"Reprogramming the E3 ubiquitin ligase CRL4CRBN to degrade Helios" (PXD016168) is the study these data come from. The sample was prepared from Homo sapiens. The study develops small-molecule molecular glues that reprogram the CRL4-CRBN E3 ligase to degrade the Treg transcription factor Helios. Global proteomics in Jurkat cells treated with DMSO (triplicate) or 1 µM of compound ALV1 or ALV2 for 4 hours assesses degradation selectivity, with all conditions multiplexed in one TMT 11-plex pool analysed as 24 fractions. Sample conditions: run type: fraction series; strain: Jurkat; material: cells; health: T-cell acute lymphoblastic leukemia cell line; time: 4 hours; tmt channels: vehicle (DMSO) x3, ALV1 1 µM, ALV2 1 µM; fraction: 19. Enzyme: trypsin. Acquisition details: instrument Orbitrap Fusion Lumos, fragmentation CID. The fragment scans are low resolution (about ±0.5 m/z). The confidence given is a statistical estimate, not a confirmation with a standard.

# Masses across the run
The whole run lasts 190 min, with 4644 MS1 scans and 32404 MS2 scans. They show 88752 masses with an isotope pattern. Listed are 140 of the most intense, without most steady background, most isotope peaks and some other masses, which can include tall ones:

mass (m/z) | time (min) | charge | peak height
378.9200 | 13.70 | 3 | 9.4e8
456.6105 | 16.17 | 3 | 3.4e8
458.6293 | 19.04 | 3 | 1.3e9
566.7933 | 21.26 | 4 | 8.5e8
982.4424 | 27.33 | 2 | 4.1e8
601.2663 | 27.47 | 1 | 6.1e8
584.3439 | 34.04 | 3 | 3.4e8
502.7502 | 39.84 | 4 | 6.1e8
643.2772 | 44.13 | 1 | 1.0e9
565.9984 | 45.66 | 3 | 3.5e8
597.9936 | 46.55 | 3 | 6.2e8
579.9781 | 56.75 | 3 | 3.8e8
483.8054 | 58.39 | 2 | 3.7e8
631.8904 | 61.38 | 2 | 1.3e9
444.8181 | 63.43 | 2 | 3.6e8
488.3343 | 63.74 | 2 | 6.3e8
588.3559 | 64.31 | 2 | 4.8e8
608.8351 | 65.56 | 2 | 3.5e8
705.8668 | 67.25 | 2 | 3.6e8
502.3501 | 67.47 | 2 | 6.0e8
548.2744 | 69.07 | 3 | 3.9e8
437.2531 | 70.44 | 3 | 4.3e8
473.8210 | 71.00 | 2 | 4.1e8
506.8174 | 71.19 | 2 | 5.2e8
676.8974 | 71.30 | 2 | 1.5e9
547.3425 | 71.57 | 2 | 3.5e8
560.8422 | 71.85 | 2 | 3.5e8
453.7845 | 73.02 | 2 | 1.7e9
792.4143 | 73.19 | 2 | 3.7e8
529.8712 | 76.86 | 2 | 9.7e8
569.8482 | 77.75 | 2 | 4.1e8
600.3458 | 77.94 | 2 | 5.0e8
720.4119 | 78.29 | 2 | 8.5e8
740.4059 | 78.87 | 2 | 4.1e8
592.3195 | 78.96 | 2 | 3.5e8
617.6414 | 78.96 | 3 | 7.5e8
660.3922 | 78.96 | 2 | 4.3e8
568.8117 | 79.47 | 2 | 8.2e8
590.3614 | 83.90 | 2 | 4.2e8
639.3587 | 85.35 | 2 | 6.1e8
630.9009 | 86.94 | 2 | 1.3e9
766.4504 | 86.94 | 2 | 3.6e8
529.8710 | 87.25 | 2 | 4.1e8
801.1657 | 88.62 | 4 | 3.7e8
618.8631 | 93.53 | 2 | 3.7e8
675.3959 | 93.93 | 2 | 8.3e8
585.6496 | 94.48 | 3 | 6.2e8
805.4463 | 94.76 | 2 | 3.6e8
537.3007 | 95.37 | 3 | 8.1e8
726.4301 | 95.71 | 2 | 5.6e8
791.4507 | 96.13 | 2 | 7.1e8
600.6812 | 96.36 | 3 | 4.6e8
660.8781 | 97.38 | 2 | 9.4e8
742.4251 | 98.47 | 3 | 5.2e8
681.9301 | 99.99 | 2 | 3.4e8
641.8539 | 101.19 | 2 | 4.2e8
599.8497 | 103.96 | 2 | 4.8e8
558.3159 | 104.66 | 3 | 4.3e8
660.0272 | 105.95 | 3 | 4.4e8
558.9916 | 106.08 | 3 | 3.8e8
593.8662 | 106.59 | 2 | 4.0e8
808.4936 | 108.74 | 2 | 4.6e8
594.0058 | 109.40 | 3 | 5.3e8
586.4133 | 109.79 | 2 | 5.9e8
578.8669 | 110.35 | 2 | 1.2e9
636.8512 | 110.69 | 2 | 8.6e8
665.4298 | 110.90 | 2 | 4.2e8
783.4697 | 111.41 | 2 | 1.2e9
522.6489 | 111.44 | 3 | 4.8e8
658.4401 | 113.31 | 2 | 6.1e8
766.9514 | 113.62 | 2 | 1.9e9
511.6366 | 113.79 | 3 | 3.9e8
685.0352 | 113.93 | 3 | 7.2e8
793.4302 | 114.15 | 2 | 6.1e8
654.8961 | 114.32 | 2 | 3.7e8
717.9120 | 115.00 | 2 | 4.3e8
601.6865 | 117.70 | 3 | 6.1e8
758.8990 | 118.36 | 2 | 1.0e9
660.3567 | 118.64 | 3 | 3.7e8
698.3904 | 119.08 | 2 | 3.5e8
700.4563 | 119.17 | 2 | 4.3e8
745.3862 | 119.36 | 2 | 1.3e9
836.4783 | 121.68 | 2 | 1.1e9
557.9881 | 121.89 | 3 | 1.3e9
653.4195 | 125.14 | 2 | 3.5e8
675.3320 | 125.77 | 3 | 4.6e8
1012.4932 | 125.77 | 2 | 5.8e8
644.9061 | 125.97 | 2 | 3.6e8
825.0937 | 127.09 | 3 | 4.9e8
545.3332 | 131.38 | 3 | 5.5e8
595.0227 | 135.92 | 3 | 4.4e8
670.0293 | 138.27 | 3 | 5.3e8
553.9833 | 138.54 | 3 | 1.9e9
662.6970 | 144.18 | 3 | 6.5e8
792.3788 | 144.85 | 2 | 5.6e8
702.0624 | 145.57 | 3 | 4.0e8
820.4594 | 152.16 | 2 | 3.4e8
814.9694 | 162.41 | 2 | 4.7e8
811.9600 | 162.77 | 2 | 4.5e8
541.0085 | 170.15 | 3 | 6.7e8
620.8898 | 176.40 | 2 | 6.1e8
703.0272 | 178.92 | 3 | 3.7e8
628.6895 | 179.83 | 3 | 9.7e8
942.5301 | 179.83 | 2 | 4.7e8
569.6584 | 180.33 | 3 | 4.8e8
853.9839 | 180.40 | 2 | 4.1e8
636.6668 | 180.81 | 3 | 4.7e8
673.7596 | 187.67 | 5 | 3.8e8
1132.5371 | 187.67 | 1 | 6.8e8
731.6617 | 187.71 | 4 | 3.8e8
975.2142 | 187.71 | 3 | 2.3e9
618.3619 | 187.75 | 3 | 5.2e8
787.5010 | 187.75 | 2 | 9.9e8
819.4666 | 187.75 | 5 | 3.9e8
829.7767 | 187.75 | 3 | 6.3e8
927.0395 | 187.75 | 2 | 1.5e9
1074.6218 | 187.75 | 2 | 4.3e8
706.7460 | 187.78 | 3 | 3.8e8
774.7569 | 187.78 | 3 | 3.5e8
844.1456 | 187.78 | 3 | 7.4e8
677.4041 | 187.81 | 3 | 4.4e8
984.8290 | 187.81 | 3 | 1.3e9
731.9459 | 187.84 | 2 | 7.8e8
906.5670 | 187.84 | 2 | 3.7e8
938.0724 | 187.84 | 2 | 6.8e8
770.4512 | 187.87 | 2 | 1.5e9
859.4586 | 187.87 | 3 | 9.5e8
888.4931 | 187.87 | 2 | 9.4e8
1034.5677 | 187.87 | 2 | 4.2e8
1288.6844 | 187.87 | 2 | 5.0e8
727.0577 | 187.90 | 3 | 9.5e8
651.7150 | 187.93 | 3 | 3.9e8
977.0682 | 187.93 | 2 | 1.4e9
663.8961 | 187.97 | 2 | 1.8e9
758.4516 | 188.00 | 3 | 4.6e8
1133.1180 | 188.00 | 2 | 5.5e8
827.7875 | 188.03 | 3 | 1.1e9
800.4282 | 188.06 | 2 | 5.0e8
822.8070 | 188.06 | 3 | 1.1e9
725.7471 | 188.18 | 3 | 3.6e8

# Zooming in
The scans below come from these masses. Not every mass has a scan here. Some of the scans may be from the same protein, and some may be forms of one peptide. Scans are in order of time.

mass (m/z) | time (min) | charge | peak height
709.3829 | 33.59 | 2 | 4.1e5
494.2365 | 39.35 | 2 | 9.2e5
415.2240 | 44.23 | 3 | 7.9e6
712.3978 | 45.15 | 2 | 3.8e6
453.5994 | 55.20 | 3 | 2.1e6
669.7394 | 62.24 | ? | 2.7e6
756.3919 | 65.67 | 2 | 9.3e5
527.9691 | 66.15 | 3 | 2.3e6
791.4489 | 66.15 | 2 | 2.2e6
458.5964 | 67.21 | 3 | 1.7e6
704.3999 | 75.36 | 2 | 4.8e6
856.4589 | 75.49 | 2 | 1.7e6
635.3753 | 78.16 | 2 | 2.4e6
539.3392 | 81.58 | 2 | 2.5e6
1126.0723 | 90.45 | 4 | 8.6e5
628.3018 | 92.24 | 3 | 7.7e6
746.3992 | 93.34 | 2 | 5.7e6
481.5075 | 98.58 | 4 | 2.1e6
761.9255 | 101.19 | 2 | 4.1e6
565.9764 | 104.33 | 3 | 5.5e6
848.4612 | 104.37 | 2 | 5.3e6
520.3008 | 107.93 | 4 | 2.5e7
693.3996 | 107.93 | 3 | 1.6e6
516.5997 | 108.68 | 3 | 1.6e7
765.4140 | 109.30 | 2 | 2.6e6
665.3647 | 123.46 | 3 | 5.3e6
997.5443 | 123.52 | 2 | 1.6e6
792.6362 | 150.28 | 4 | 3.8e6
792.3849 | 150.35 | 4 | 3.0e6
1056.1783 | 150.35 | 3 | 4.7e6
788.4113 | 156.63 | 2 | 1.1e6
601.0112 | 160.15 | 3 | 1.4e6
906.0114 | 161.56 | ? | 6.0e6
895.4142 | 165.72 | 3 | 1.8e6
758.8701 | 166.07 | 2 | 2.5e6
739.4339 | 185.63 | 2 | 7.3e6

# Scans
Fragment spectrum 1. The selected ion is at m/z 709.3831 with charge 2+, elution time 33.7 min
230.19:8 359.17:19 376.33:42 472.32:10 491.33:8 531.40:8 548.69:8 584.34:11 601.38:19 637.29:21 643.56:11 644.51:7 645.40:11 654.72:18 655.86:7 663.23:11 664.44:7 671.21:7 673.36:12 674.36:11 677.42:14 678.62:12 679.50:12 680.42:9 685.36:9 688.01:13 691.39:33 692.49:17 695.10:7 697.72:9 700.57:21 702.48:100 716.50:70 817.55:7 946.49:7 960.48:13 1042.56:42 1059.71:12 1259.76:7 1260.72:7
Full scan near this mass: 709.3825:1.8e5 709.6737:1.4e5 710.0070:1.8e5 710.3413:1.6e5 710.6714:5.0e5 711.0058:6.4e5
Peak assignments:
m/z 376.33: y1 +K(+229.16)
m/z 491.33: y2 +D
m/z 702.48: y4 +PN
m/z 817.55: y5 +D
m/z 946.49: y6 +E
m/z 1059.71: y7 +I
m/z 359.17: b1 +(+229.16)-E
m/z 472.32: b2 +I
m/z 601.38: b3 +E
m/z 716.50: b4 +D
m/z 1042.56: b7 +PND
m/z 685.36: y4-NH3
m/z 584.34: b3-NH3
m/z 700.57: p-H2O++
Best match: (+229.16)-EIEDPNDK(+229.16) (99%)

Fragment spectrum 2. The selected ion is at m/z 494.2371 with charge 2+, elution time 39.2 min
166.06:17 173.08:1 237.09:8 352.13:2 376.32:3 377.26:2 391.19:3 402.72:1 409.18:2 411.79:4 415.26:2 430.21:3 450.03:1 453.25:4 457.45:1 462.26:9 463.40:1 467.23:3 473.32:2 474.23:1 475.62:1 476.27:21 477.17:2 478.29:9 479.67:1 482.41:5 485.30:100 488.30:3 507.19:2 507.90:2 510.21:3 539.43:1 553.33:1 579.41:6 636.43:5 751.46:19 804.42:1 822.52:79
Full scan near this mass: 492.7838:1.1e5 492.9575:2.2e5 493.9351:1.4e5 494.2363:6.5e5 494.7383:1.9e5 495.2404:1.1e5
Peak assignments:
m/z 166.06: y1 +M(+15.99)
m/z 237.09: y2 +A
m/z 352.13: y3 +D
m/z 409.18: y4 +G
m/z 510.21: y5 +T
m/z 377.26: b1 +(+229.16)-F
m/z 478.29: b2 +T
m/z 579.41: b3 +T
m/z 636.43: b4 +G
m/z 751.46: b5 +D
m/z 822.52: b6 +A
m/z 391.19: y4-H2O
m/z 485.30: p-H2O++
Best match: (+229.16)-FTTGDAM(+15.99) (99%)

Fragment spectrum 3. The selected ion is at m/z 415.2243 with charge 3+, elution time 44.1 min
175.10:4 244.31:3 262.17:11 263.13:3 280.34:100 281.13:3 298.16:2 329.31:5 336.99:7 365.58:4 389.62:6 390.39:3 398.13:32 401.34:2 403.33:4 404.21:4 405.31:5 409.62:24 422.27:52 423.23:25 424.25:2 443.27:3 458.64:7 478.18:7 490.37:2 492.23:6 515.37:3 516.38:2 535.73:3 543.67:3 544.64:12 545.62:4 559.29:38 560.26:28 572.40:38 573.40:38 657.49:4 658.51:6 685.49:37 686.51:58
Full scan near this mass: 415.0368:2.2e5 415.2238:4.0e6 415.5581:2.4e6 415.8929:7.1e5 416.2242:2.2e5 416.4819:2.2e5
Peak assignments:
m/z 175.10: y1 +R
m/z 262.17: y2 +S
m/z 422.27: y3 +C(+57.02)
m/z 559.29: y4 +H
m/z 280.34: y4++
m/z 329.31: b1 +(+229.16)-V
m/z 515.37: b2 +W
m/z 572.40: b3 +G
m/z 685.49: b4 +L
m/z 404.21: y3-H2O
m/z 409.62: p-H2O+++
Best match: (+229.16)-VWGLHC(+57.02)SR (99%)

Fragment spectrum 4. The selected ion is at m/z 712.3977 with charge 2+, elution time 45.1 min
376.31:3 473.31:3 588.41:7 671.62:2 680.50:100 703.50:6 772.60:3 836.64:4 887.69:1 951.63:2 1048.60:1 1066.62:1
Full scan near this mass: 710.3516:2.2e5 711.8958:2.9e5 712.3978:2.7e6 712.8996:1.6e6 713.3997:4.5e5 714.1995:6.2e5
Peak assignments:
m/z 376.31: y1 +K(+229.16)
m/z 836.64: y5
m/z 951.63: y6 +D
m/z 1066.62: y7 +D
m/z 473.31: b2 +(+229.16)-QD
m/z 588.41: b3 +D
m/z 703.50: p-H2O++
Best match: (+229.16)-QDDLM(+15.99)TVK(+229.16) (99%)

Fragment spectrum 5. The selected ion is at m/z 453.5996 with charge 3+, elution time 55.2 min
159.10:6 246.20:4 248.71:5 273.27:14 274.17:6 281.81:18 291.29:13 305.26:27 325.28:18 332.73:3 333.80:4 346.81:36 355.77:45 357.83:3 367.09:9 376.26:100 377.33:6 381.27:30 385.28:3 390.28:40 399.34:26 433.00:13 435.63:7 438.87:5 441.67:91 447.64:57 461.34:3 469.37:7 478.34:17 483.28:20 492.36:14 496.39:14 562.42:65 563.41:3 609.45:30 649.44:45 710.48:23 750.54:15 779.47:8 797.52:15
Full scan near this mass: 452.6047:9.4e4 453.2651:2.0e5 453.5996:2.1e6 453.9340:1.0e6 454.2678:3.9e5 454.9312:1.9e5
Peak assignments:
m/z 376.26: y1 +K(+229.16)
m/z 562.42: y2 +W
m/z 281.81: y2++
m/z 649.44: y3 +S
m/z 325.28: y3++
m/z 750.54: y4 +T
m/z 496.39: b2 +(+229.16)-HE
m/z 248.71: b2++
m/z 609.45: b3 +L
m/z 305.26: b3++
m/z 710.48: b4 +T
m/z 355.77: b4++
m/z 797.52: b5 +S
m/z 399.34: b5++
m/z 492.36: b6++ +W
m/z 478.34: b2-H2O
m/z 346.81: b4-H2O++
m/z 779.47: b5-H2O
m/z 390.28: b5-H2O++
m/z 483.28: b6-H2O++
m/z 447.64: p-H2O+++
m/z 159.10: immonium W
m/z 377.33: y1 M+1
m/z 563.41: y2 M+1
Best match: (+229.16)-HELTSWK(+229.16) (99%)

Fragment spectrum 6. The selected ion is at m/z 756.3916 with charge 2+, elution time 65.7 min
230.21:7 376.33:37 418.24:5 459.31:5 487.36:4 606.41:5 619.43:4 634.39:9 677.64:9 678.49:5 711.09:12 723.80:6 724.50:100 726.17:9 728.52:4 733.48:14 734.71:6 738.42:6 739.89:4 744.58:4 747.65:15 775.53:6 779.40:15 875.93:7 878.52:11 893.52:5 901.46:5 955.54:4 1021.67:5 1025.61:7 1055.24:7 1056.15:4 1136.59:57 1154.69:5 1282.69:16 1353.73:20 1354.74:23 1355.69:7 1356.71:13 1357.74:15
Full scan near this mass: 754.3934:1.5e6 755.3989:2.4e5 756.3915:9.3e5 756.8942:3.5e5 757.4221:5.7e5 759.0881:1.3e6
Peak assignments:
m/z 376.33: y1 +K(+229.16)
m/z 619.43: y3 +QD
m/z 779.40: y4 +C(+57.02)
m/z 878.52: y5 +V
m/z 1025.61: y6 +F
m/z 487.36: b2 +(+229.16)-PC(+57.02)
m/z 634.39: b3 +F
m/z 733.48: b4 +V
m/z 893.52: b5 +C(+57.02)
m/z 1021.67: b6 +Q
m/z 1136.59: b7 +D
m/z 459.31: a2
m/z 606.41: a3
m/z 747.65: p-H2O++
Best match: (+229.16)-PC(+57.02)FVC(+57.02)QDK(+229.16) (99%)

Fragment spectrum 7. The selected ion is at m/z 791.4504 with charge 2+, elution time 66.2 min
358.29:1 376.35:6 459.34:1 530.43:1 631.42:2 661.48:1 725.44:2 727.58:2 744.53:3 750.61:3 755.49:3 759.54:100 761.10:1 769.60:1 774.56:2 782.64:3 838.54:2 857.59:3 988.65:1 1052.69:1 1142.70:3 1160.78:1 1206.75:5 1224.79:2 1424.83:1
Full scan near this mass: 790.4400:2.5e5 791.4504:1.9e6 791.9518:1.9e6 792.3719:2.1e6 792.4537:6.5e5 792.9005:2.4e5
Peak assignments:
m/z 376.35: y1 +K(+229.16)
m/z 725.44: y4 +SM(+15.99)D
m/z 1224.79: y9
m/z 459.34: b2 +(+229.16)-QT
m/z 530.43: b3 +A
m/z 631.42: b4 +T
m/z 744.53: b5 +I
m/z 857.59: b6 +L
m/z 782.64: p-H2O++
Best match: (+229.16)-QTATILSM(+15.99)DK(+229.16) (99%)

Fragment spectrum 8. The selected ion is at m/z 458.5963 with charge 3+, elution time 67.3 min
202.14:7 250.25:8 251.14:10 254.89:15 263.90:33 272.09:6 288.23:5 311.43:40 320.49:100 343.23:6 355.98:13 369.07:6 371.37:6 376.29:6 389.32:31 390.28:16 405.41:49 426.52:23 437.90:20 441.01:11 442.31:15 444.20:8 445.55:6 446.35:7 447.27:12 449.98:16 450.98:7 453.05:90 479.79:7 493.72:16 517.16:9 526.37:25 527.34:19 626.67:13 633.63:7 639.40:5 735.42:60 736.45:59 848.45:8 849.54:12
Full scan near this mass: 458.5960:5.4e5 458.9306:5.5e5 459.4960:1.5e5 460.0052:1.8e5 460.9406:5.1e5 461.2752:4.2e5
Peak assignments:
m/z 288.23: y2 +LR
m/z 389.32: y3 +T
m/z 526.37: y4 +H
m/z 263.90: y4++
m/z 639.40: y5 +I
m/z 320.49: y5++
m/z 343.23: b1 +(+229.16)-L
m/z 735.42: b4 +NYD
m/z 848.45: b5 +I
m/z 493.72: b6++ +H
m/z 371.37: y3-H2O
m/z 254.89: y4-H2O++
m/z 453.05: p-H2O+++
Best match: (+229.16)-LNYDIHTLR (95%)

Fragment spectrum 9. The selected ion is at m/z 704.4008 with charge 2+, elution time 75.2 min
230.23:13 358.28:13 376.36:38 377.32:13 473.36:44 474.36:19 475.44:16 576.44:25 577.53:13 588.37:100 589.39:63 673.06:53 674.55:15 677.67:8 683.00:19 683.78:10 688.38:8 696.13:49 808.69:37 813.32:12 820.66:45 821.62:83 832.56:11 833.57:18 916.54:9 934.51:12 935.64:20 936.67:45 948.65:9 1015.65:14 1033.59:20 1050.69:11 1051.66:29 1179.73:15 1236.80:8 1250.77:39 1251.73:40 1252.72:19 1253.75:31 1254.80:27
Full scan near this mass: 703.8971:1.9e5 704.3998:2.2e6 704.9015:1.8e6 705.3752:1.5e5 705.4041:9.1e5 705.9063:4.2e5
Compared with scan 4, the neutral mass is about 15.99 Da lighter. The peaks in common include scan 4's b2, b3 and y1. Shifted by that mass: scan 4's y5 to 820.66, y6 to 935.64, y7 to 1050.69.
Peak assignments:
m/z 376.36: y1 +K(+229.16)
m/z 475.44: y2 +V
m/z 576.44: y3 +T
m/z 820.66: y5 +LM
m/z 935.64: y6 +D
m/z 1050.69: y7 +D
m/z 358.28: b1 +(+229.16)-Q
m/z 473.36: b2 +D
m/z 588.37: b3 +D
m/z 832.56: b5 +LM
m/z 1033.59: y7-NH3
m/z 916.54: b6-NH3
m/z 1015.65: b7-NH3
m/z 377.32: y1 M+1
m/z 474.36: b2 M+1
Best match: (+229.16)-QDDLMTVK(+229.16) (98%)

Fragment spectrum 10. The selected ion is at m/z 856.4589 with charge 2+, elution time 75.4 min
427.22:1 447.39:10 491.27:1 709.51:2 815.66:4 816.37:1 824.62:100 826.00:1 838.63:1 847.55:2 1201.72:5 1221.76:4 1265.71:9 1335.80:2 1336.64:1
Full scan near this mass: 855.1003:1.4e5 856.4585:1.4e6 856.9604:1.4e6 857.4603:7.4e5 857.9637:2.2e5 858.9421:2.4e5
Peak assignments:
m/z 447.39: y2 +AK(+229.16)
m/z 709.51: y4 +FD
m/z 1221.76: y9
m/z 1335.80: y10 +N
m/z 1265.71: b9
m/z 847.55: p-H2O++
Best match: (+229.16)-M(+15.99)NPTNTVFDAK(+229.16) (99%)

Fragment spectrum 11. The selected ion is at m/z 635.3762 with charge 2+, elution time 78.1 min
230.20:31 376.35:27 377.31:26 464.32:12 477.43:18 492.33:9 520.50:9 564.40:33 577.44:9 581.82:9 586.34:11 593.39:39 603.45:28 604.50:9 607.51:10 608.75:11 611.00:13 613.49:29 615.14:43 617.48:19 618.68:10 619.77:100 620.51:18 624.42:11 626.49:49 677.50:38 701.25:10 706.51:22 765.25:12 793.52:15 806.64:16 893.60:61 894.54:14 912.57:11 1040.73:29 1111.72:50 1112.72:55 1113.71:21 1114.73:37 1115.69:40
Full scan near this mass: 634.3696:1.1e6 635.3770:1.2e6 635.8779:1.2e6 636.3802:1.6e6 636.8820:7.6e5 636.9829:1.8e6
Peak assignments:
m/z 376.35: y1 +K(+229.16)
m/z 477.43: y2 +T
m/z 564.40: y3 +S
m/z 677.50: y4 +L
m/z 806.64: y5 +E
m/z 893.60: y6 +S
m/z 377.31: b1 +(+229.16)-F
m/z 464.32: b2 +S
m/z 593.39: b3 +E
m/z 706.51: b4 +L
m/z 793.52: b5 +S
m/z 626.49: p-H2O++
Best match: (+229.16)-FSELSTK(+229.16) (99%)

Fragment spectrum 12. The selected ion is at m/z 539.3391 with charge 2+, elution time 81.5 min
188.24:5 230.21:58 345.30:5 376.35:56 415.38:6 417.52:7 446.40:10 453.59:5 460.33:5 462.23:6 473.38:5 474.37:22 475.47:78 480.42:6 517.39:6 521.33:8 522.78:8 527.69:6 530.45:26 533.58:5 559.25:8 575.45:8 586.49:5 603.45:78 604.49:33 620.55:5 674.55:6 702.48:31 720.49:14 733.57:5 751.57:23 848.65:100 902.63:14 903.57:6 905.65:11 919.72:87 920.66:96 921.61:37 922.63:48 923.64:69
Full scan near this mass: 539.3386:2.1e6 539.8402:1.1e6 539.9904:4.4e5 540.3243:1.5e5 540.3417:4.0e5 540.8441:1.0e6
Peak assignments: -
Best match: no peptide assigned

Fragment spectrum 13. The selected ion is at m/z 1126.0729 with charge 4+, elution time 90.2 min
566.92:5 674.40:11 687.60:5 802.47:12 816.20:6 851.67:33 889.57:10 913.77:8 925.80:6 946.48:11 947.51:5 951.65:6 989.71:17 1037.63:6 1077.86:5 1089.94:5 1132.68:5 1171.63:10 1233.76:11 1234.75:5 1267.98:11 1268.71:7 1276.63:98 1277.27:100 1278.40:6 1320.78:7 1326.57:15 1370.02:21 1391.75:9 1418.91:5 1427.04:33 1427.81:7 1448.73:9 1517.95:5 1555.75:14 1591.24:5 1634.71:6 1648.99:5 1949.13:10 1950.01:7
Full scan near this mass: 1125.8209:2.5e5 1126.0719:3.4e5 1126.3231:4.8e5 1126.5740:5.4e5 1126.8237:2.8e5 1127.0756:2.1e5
Peak assignments: -
Best match: unassigned

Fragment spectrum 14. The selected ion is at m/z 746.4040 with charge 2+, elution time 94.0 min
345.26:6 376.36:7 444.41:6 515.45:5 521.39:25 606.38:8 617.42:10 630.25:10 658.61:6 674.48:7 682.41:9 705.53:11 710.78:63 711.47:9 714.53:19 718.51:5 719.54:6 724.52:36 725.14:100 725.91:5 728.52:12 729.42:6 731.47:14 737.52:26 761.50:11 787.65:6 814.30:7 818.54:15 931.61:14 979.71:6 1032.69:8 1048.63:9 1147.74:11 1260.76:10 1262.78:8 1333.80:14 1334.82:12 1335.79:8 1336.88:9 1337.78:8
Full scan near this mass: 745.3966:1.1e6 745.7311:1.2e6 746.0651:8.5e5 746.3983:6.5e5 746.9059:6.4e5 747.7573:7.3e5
Peak assignments:
m/z 674.48: y6
m/z 787.65: y7 +I
m/z 1147.74: y10 +TC(+57.02)V
m/z 345.26: b1 +(+229.16)-D
m/z 606.38: b3 +TC(+57.02)
m/z 705.53: b4 +V
m/z 818.54: b5 +I
m/z 931.61: b6 +L
m/z 1032.69: b7 +T
m/z 1260.76: b9 +VE
m/z 737.52: p-H2O++
Best match: (+229.16)-DTC(+57.02)VILTVEGR (99%)

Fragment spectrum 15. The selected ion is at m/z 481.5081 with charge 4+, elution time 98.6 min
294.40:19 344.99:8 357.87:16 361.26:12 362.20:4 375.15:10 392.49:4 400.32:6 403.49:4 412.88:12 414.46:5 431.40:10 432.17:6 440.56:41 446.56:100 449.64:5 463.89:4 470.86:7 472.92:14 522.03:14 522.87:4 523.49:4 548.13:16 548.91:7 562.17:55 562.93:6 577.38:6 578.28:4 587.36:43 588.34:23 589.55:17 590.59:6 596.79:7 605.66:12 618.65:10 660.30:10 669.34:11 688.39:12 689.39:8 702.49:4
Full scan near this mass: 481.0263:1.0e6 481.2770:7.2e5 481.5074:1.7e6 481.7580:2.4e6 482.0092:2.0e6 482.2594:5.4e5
Peak assignments:
m/z 361.26: y2 +WR
m/z 587.36: y4 +PE
m/z 294.40: y4++
m/z 688.39: y5 +T
m/z 605.66: y10++
m/z 577.38: b3 +(+229.16)-FAE
m/z 357.87: b4++ +H
m/z 562.17: b8++
m/z 375.15: b8+++
m/z 618.65: b9++ +I
m/z 412.88: b9+++
m/z 669.34: b10++ +T
m/z 446.56: b10+++
m/z 362.20: y2 M+1
Best match: (+229.16)-FAEHLSAHITPEWR (99%)

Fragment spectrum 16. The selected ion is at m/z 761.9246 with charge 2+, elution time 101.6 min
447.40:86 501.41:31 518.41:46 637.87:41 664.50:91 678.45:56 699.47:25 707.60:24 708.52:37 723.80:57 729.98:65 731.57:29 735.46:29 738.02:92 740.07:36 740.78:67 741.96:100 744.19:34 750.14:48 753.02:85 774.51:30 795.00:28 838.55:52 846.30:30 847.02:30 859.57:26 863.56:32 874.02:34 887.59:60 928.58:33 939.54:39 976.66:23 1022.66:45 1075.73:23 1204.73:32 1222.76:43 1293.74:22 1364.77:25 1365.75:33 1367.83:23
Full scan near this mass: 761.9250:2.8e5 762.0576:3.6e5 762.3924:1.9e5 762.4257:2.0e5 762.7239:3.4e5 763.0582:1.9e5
Peak assignments:
m/z 859.57: y8
m/z 1022.66: y9 +Y
m/z 1222.76: y11 +TV
m/z 501.41: b3 +(+229.16)-ATV
m/z 664.50: b4 +Y
m/z 735.46: b5 +A
m/z 863.56: b6 +Q
m/z 976.66: b7 +L
m/z 1075.73: b8 +V
m/z 1204.73: b9 +E
m/z 707.60: a5
m/z 753.02: p-H2O++
Best match: (+229.16)-ATVYAQLVESGR (99%)

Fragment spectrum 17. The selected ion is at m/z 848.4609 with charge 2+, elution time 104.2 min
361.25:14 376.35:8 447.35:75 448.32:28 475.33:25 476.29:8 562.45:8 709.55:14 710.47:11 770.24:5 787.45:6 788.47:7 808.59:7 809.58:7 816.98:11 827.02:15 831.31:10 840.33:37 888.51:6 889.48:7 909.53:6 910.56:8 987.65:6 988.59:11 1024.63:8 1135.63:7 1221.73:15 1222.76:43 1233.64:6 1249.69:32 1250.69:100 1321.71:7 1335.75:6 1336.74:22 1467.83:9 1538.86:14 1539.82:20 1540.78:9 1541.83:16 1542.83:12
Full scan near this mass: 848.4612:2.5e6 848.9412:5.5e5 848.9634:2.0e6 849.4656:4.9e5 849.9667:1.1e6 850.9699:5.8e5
Compared with scan 10, the neutral mass is about 16.00 Da lighter. Recurring here: scan 10's y4, y9 and y10. Moved by the same mass: scan 10's b9 to 1249.69.
Peak assignments:
m/z 376.35: y1 +K(+229.16)
m/z 562.45: y3 +DA
m/z 709.55: y4 +F
m/z 808.59: y5 +V
m/z 909.53: y6 +T
m/z 1221.73: y9 +PTN
m/z 1335.75: y10 +N
m/z 361.25: b1 +(+229.16)-M
m/z 475.33: b2 +N
m/z 787.45: b5 +PTN
m/z 888.51: b6 +T
m/z 987.65: b7 +V
m/z 1249.69: b9 +FD
m/z 447.35: y2 or a2
m/z 840.33: p-NH3++
m/z 476.29: b2 M+1
Best match: (+229.16)-MNPTNTVFDAK(+229.16) (99%)

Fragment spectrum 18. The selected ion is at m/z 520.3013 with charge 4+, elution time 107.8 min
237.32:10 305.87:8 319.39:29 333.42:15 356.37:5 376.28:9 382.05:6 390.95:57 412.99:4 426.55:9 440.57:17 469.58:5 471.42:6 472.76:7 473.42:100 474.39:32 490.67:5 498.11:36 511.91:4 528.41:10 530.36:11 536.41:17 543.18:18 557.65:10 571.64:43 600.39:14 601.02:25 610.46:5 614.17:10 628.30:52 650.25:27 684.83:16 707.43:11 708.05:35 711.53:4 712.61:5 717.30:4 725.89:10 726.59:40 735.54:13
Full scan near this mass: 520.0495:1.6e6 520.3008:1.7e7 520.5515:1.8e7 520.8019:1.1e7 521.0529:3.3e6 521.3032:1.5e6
Peak assignments:
m/z 376.28: y1 +K(+229.16)
m/z 473.42: y2 +P
m/z 237.32: y2++
m/z 610.46: y3 +H
m/z 305.87: y3++
m/z 711.53: y4 +T
m/z 412.99: y5++ +I
m/z 469.58: y6++ +L
m/z 543.18: y7++ +F
m/z 600.39: y8++ +D
m/z 650.25: y9++ +V
m/z 707.43: y10++ +D
m/z 471.42: b2 +(+229.16)-LQ
m/z 528.41: b3 +G
m/z 333.42: b4++ +H
m/z 390.95: b5++ +D
m/z 440.57: b6++ +V
m/z 498.11: b7++ +D
m/z 571.64: b8++ +F
m/z 628.30: b9++ +L
m/z 684.83: b10++ +I
m/z 725.89: b11-H2O++
m/z 474.39: y2 M+1
Best match: (+229.16)-LQGHDVDFLITHPK(+229.16) (99%)

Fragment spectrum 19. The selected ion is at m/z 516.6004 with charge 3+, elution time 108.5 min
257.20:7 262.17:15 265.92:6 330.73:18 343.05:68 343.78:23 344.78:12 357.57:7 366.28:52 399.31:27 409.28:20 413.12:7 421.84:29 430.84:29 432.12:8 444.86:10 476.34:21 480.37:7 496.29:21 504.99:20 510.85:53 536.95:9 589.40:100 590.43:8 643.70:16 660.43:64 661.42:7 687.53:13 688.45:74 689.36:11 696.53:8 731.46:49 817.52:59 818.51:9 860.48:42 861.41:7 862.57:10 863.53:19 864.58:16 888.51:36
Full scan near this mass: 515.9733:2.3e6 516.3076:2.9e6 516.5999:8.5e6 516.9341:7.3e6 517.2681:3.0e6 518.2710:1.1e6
Peak assignments:
m/z 262.17: y2 +SR
m/z 399.31: y3 +H
m/z 257.20: y4++ +N
m/z 660.43: y5 +F
m/z 330.73: y5++
m/z 731.46: y6 +A
m/z 366.28: y6++
m/z 860.48: y7 +E
m/z 430.84: y7++
m/z 480.37: y8++ +V
m/z 536.95: y9++ +L
m/z 476.34: b2 +(+229.16)-MD
m/z 589.40: b3 +L
m/z 688.45: b4 +V
m/z 817.52: b5 +E
m/z 409.28: b5++
m/z 888.51: b6 +A
m/z 444.86: b6++
m/z 687.53: b10++
m/z 496.29: y4-NH3
m/z 421.84: y7-H2O++
m/z 510.85: p-H2O+++
m/z 590.43: b3 M+1
m/z 661.42: y5 M+1
m/z 689.36: b4 M+1
m/z 818.51: b5 M+1
m/z 861.41: y7 M+1
Best match: (+229.16)-MDLVEAFNHSR (99%)

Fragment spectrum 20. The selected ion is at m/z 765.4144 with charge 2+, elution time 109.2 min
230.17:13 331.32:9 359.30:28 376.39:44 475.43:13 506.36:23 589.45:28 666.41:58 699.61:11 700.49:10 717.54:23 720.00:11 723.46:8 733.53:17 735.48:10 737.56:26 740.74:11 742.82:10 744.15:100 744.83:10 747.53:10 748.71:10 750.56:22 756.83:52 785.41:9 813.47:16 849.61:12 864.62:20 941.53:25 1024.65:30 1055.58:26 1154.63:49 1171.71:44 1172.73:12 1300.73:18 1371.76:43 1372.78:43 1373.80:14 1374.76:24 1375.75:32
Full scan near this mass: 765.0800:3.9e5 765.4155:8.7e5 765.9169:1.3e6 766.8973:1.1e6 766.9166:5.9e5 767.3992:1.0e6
Peak assignments:
m/z 376.39: y1 +K(+229.16)
m/z 475.43: y2 +V
m/z 589.45: y3 +N
m/z 717.54: y4 +Q
m/z 864.62: y5 +F
m/z 1024.65: y6 +C(+57.02)
m/z 1171.71: y7 +F
m/z 359.30: b1 +(+229.16)-E
m/z 506.36: b2 +F
m/z 666.41: b3 +C(+57.02)
m/z 813.47: b4 +F
m/z 941.53: b5 +Q
m/z 1055.58: b6 +N
m/z 1154.63: b7 +V
m/z 331.32: a1
m/z 756.83: p-H2O++
m/z 1172.73: y7 M+1
Best match: (+229.16)-EFC(+57.02)FQNVK(+229.16) (99%)

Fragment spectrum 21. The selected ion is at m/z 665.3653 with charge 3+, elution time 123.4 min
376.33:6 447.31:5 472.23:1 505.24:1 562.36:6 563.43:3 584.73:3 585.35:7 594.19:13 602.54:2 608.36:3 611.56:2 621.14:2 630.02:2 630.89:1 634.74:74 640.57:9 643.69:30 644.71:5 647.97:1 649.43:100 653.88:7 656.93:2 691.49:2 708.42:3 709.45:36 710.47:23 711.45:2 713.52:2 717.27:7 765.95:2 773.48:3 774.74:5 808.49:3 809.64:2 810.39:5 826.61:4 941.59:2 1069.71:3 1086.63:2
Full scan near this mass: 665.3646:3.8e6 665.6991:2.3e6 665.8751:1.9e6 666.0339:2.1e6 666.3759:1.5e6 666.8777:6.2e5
Against scan 17, this peptide measures about 298.17 Da heavier. Recurring here: scan 17's y1, y3, y4 and y5. Moved by the same mass: that scan's b2 to 773.48 (b5 here).
Peak assignments:
m/z 376.33: y1 +K(+229.16)
m/z 447.31: y2 +A
m/z 562.36: y3 +D
m/z 709.45: y4 +F
m/z 808.49: y5 +V
m/z 773.48: b5
m/z 594.19: b9++
m/z 643.69: b10++ +V
m/z 634.74: b10-H2O++
m/z 563.43: y3 M+1
Best match: (+229.16)-QVAMNPTNTVFDAK(+229.16) (90%)

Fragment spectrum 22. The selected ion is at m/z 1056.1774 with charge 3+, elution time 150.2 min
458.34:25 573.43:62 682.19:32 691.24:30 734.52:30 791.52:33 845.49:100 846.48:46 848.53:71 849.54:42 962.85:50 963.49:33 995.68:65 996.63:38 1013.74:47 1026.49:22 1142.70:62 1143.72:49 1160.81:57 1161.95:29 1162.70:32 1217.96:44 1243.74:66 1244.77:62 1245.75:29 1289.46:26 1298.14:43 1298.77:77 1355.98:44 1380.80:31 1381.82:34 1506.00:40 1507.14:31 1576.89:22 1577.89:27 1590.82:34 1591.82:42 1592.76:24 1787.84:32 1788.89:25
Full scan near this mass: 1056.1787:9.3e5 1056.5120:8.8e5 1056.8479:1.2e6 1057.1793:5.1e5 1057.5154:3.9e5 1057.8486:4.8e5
Peak assignments:
m/z 734.52: y4
m/z 791.52: y5 +G
m/z 848.53: y6 +G
m/z 995.68: y7 +F
m/z 1142.70: y8 +F
m/z 1243.74: y9 +T
m/z 1380.80: y10 +H
m/z 691.24: y10++
m/z 1576.89: y12 +PV
m/z 458.34: b2 +(+229.16)-LD
m/z 573.43: b3 +D
m/z 845.49: b6 +TGN
m/z 1590.82: b12
m/z 962.85: b15++ +PVH
m/z 1289.46: y21-NH3++
m/z 846.48: b6 M+1
m/z 849.54: y6 M+1
m/z 996.63: y7 M+1
m/z 1143.72: y8 M+1
m/z 1244.77: y9 M+1
m/z 1577.89: y12 M+1
Best match: (+229.16)-LDDTGNPIC(+57.02)SC(+57.02)QPVHTFFGGPTC(+57.02)K(+229.16) (90%)

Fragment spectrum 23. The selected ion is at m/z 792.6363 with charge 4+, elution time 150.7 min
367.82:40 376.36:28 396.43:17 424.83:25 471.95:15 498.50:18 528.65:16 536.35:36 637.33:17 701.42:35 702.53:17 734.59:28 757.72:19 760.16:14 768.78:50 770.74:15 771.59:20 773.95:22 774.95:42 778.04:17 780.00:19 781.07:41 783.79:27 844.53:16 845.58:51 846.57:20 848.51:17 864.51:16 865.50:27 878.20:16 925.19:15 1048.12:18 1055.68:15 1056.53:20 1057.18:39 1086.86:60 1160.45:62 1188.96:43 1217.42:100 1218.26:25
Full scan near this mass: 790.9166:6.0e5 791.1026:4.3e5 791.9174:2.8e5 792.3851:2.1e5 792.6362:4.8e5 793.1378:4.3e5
Peak assignments:
m/z 376.36: y1 +K(+229.16)
m/z 536.35: y2 +C(+57.02)
m/z 637.33: y3 +T
m/z 734.59: y4 +P
m/z 367.82: y4++
m/z 396.43: y5++ +G
m/z 848.51: y6 +G
m/z 424.83: y6++
m/z 498.50: y7++ +F
m/z 1056.53: y16++
m/z 774.95: y18+++ +PI
m/z 845.58: b6
m/z 471.95: b7++ +P
m/z 1055.68: b8 +I
m/z 1086.86: b17++
m/z 1160.45: b18++ +F
m/z 1188.96: b19++ +G
m/z 1217.42: b20++ +G
m/z 780.00: y12-H2O++
m/z 846.57: b6 M+1
Best match: (+229.16)-LDDTGNPIC(+57.02)SC(+57.02)QPVHTFFGGPTC(+57.02)K(+229.16) at M+1 (90%)

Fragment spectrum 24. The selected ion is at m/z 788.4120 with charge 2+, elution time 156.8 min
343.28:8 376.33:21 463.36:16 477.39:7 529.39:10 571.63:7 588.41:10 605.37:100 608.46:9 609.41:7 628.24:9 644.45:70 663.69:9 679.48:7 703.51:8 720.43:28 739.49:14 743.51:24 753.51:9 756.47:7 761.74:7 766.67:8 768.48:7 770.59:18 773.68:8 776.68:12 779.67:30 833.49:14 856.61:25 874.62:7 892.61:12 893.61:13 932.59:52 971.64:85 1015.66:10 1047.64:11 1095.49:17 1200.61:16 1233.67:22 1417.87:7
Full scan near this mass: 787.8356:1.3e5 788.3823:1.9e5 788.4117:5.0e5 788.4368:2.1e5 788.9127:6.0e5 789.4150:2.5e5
Peak assignments:
m/z 605.37: y5
m/z 720.43: y6 +N(+0.98)
m/z 833.49: y7 +L
m/z 932.59: y8 +V
m/z 1047.64: y9 +D
m/z 1233.67: y10 +W
m/z 343.28: b1 +(+229.16)-L
m/z 529.39: b2 +W
m/z 644.45: b3 +D
m/z 743.51: b4 +V
m/z 856.61: b5 +L
m/z 971.64: b6 +N(+0.98)
m/z 588.41: y5-NH3
m/z 608.46: y10-H2O++
m/z 779.67: p-H2O++
Best match: (+229.16)-LWDVLN(+0.98)GNC(+57.02)VR (99%)

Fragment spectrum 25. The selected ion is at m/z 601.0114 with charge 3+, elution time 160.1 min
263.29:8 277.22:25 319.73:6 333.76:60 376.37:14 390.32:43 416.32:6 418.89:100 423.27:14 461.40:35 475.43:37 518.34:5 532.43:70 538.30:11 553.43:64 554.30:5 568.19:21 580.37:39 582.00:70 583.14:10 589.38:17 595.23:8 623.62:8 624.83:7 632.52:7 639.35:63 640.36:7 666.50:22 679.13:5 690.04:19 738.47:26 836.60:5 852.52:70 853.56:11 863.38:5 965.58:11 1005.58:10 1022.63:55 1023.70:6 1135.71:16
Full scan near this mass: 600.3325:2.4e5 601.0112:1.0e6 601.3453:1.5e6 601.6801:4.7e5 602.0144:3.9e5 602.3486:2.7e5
Peak assignments:
m/z 423.27: y3 +FTR
m/z 538.30: y4 +D
m/z 639.35: y5 +T
m/z 738.47: y6 +V
m/z 852.52: y7 +N
m/z 965.58: y8 +I
m/z 1022.63: y9 +G
m/z 1135.71: y10 +L
m/z 568.19: y10++
m/z 416.32: b2 +(+229.16)-VS
m/z 553.43: b3 +H
m/z 277.22: b3++
m/z 666.50: b4 +L
m/z 333.76: b4++
m/z 390.32: b5++ +L
m/z 836.60: b6 +G
m/z 418.89: b6++
m/z 475.43: b7++ +I
m/z 532.43: b8++ +N
m/z 582.00: b9++ +V
m/z 632.52: b10++ +T
m/z 690.04: b11++ +D
m/z 1005.58: y9-NH3
m/z 623.62: b10-H2O++
m/z 595.23: p-H2O+++
m/z 554.30: b3 M+1
m/z 640.36: y5 M+1
m/z 853.56: y7 M+1
m/z 1023.70: y9 M+1
Best match: (+229.16)-VSHLLGINVTDFTR (99%)

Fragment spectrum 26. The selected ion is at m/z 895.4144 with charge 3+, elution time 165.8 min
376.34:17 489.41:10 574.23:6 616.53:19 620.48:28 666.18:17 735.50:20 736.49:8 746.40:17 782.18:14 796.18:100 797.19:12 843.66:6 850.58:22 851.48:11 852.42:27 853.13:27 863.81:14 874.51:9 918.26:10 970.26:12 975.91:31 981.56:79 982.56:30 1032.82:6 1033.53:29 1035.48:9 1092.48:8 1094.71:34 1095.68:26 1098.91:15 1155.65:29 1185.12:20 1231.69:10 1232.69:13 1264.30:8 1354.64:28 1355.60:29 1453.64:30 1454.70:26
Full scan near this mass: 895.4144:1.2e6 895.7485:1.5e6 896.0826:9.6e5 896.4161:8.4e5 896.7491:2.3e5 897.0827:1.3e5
Peak assignments:
m/z 376.34: y1 +K(+229.16)
m/z 489.41: y2 +I
m/z 620.48: y3 +M
m/z 735.50: y4 +D
m/z 850.58: y5 +D
m/z 981.56: y6 +M
m/z 1094.71: y7 +I
m/z 1231.69: y8 +H
m/z 616.53: y8++
m/z 666.18: y9++ +V
m/z 970.26: y14++
m/z 574.23: b3 +(+229.16)-SPC(+57.02)
m/z 746.40: b5 +GD
m/z 1035.48: b7 +C(+57.02)E
m/z 1092.48: b8 +G
m/z 1354.64: b10 +FD
m/z 1453.64: b11 +V
m/z 796.18: b12++ +H
m/z 852.42: b13++ +I
m/z 918.26: b14++ +M
m/z 1032.82: b16++ +DD
m/z 1098.91: b17++ +M
m/z 843.66: b13-H2O++
m/z 736.49: y4 M+1
m/z 851.48: y5 M+1
m/z 982.56: y6 M+1
m/z 1095.68: y7 M+1
m/z 1355.60: b10 M+1
m/z 1454.70: b11 M+1
Best match: (+229.16)-SPC(+57.02)GDC(+57.02)EGFDVHIMDDMIK(+229.16) (99%)

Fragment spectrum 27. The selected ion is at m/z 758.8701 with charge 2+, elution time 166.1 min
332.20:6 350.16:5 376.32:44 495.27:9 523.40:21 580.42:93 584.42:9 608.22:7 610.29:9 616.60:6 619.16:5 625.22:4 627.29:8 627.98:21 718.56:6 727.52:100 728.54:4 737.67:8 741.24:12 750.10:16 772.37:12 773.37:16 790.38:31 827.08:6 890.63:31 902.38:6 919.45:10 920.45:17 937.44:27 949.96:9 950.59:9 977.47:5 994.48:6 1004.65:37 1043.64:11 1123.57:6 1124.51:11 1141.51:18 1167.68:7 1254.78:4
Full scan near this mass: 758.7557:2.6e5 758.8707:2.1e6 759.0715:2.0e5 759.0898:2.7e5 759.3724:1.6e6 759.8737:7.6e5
Peak assignments:
m/z 376.32: y1 +K(+229.16)
m/z 523.40: y2 +F
m/z 580.42: y3 +G
m/z 727.52: y4 +F
m/z 890.63: y5 +Y
m/z 1004.65: y6 +N
m/z 1167.68: y7 +Y
m/z 584.42: y7++
m/z 1254.78: y8 +S
m/z 627.98: y8++
m/z 350.16: b3 +DFS
m/z 627.29: b5 +YN
m/z 790.38: b6 +Y
m/z 937.44: b7 +F
m/z 994.48: b8 +G
m/z 1141.51: b9 +F
m/z 332.20: b3-H2O
m/z 495.27: b4-H2O
m/z 610.29: b5-NH3
m/z 772.37: b6-H2O
m/z 773.37: b6-NH3
m/z 919.45: b7-H2O
m/z 920.45: b7-NH3
m/z 977.47: b8-NH3
m/z 1123.57: b9-H2O
m/z 1124.51: b9-NH3
m/z 750.10: p-H2O++
m/z 728.54: y4 M+1
Best match: DFSYNYFGFK(+229.16) (99%)

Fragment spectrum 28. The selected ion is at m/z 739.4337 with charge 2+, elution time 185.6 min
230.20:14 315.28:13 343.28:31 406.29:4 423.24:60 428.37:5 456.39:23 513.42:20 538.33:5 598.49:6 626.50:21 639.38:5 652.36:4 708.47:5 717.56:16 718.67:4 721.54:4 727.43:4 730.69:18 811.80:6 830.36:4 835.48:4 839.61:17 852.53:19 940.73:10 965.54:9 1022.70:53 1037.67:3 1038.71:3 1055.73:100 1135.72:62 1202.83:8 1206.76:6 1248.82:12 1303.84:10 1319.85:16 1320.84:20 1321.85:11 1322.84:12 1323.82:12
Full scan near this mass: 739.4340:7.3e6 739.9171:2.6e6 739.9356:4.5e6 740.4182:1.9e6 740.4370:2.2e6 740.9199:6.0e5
Against scan 25, the neutral mass is about 323.16 Da lighter. The peaks in common include that scan's y3, y4, y5, y7, y8, y9 and y10. Shifted by that mass: scan 25's b4 to 343.28 (b1 here), b6 to 513.42 (b3 here).
Peak assignments:
m/z 423.24: y3 +FTR
m/z 538.33: y4 +D
m/z 639.38: y5 +T
m/z 852.53: y7 +NV
m/z 965.54: y8 +I
m/z 1022.70: y9 +G
m/z 1135.72: y10 +L
m/z 343.28: b1 +(+229.16)-L
m/z 456.39: b2 +L
m/z 513.42: b3 +G
m/z 626.50: b4 +I
m/z 839.61: b6 +NV
m/z 940.73: b7 +T
m/z 1055.73: b8 +D
m/z 1202.83: b9 +F
m/z 1303.84: b10 +T
m/z 406.29: y3-NH3
m/z 721.54: y6-NH3
m/z 835.48: y7-NH3
m/z 1037.67: b8-H2O
m/z 315.28: a1
m/z 428.37: a2
m/z 598.49: a4
m/z 730.69: p-H2O++
Best match: (+229.16)-LLGINVTDFTR (99%)

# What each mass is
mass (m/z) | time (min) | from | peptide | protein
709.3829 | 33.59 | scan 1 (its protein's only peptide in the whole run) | (+229.16)-EIEDPNDK(+229.16) | CLGN (rests on one peptide)
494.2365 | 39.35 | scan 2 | (+229.16)-FTTGDAM(+15.99) | COTL1
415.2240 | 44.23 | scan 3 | (+229.16)-VWGLHC(+57.02)SR | TBL3
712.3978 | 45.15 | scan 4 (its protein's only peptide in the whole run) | (+229.16)-QDDLM(+15.99)TVK(+229.16) | MICU2 (rests on one peptide)
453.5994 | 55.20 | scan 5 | (+229.16)-HELTSWK(+229.16) | ARB2A
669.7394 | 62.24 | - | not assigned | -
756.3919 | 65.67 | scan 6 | (+229.16)-PC(+57.02)FVC(+57.02)QDK(+229.16) | RARA (or a close relative)
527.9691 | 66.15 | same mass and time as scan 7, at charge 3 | (+229.16)-QTATILSM(+15.99)DK(+229.16) | GTPBP1
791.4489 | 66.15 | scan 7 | (+229.16)-QTATILSM(+15.99)DK(+229.16) | GTPBP1
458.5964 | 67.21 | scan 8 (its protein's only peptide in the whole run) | (+229.16)-LNYDIHTLR | MREG (rests on one peptide)
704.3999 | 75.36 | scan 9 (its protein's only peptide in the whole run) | (+229.16)-QDDLMTVK(+229.16) | MICU2 (rests on one peptide)
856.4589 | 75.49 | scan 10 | (+229.16)-M(+15.99)NPTNTVFDAK(+229.16) | HSPA8
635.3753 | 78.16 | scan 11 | (+229.16)-FSELSTK(+229.16) | RARA
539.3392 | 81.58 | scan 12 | not assigned | -
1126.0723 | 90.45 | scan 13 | not assigned | -
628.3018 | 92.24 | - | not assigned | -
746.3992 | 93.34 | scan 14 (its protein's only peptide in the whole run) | (+229.16)-DTC(+57.02)VILTVEGR | DHX35 (rests on one peptide)
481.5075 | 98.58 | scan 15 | (+229.16)-FAEHLSAHITPEWR | XPR1
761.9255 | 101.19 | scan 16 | (+229.16)-ATVYAQLVESGR | PRMT7
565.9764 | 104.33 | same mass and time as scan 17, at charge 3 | (+229.16)-MNPTNTVFDAK(+229.16) | HSPA8
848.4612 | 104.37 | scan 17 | (+229.16)-MNPTNTVFDAK(+229.16) | HSPA8
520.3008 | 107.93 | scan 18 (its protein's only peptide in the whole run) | (+229.16)-LQGHDVDFLITHPK(+229.16) | POLM (rests on one peptide)
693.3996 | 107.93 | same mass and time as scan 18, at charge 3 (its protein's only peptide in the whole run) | (+229.16)-LQGHDVDFLITHPK(+229.16) | POLM (rests on one peptide)
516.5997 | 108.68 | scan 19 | (+229.16)-MDLVEAFNHSR | TTF2
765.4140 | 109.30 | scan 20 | (+229.16)-EFC(+57.02)FQNVK(+229.16) | INPP5B
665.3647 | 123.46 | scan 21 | (+229.16)-QVAMNPTNTVFDAK(+229.16) | HSPA8
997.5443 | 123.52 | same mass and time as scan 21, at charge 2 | (+229.16)-QVAMNPTNTVFDAK(+229.16) | HSPA8
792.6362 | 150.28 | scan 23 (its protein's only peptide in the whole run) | (+229.16)-LDDTGNPIC(+57.02)SC(+57.02)QPVHTFFGGPTC(+57.02)K(+229.16) at M+1 | RFWD3 (rests on one peptide)
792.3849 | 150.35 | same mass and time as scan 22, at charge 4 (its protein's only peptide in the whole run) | (+229.16)-LDDTGNPIC(+57.02)SC(+57.02)QPVHTFFGGPTC(+57.02)K(+229.16) | RFWD3 (rests on one peptide)
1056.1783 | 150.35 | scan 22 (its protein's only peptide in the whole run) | (+229.16)-LDDTGNPIC(+57.02)SC(+57.02)QPVHTFFGGPTC(+57.02)K(+229.16) | RFWD3 (rests on one peptide)
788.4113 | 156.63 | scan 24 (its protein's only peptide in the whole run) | (+229.16)-LWDVLN(+0.98)GNC(+57.02)VR | TAF5 (rests on one peptide)
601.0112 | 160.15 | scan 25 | (+229.16)-VSHLLGINVTDFTR | MYH9
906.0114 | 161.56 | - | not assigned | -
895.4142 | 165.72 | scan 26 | (+229.16)-SPC(+57.02)GDC(+57.02)EGFDVHIMDDMIK(+229.16) | PRMT7
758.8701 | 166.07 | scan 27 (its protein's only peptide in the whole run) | DFSYNYFGFK(+229.16) | RRM1 (rests on one peptide)
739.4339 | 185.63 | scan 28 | (+229.16)-LLGINVTDFTR | MYH9

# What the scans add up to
- Scans 6 and 11: 2 peptides of Retinoic acid receptor alpha (RARA, P10276). These scans cover residues 87-94 and 228-234 of its 462 residues. 1 of the peptides could also come from a close relative.
- Scans 10, 17 and 21: 2 peptides of Heat shock cognate 71 kDa protein (HSPA8, P11142). These scans cover residues 58-71 of its 646 residues.
- Scans 16 and 26: 2 peptides of Protein arginine N-methyltransferase 7 (PRMT7, Q9NVM4). These scans cover residues 178-189 and 532-550 of its 692 residues.
- Scans 25 and 28: 2 peptides of Myosin-9 (MYH9, P35579). These scans cover residues 374-387 of its 1960 residues.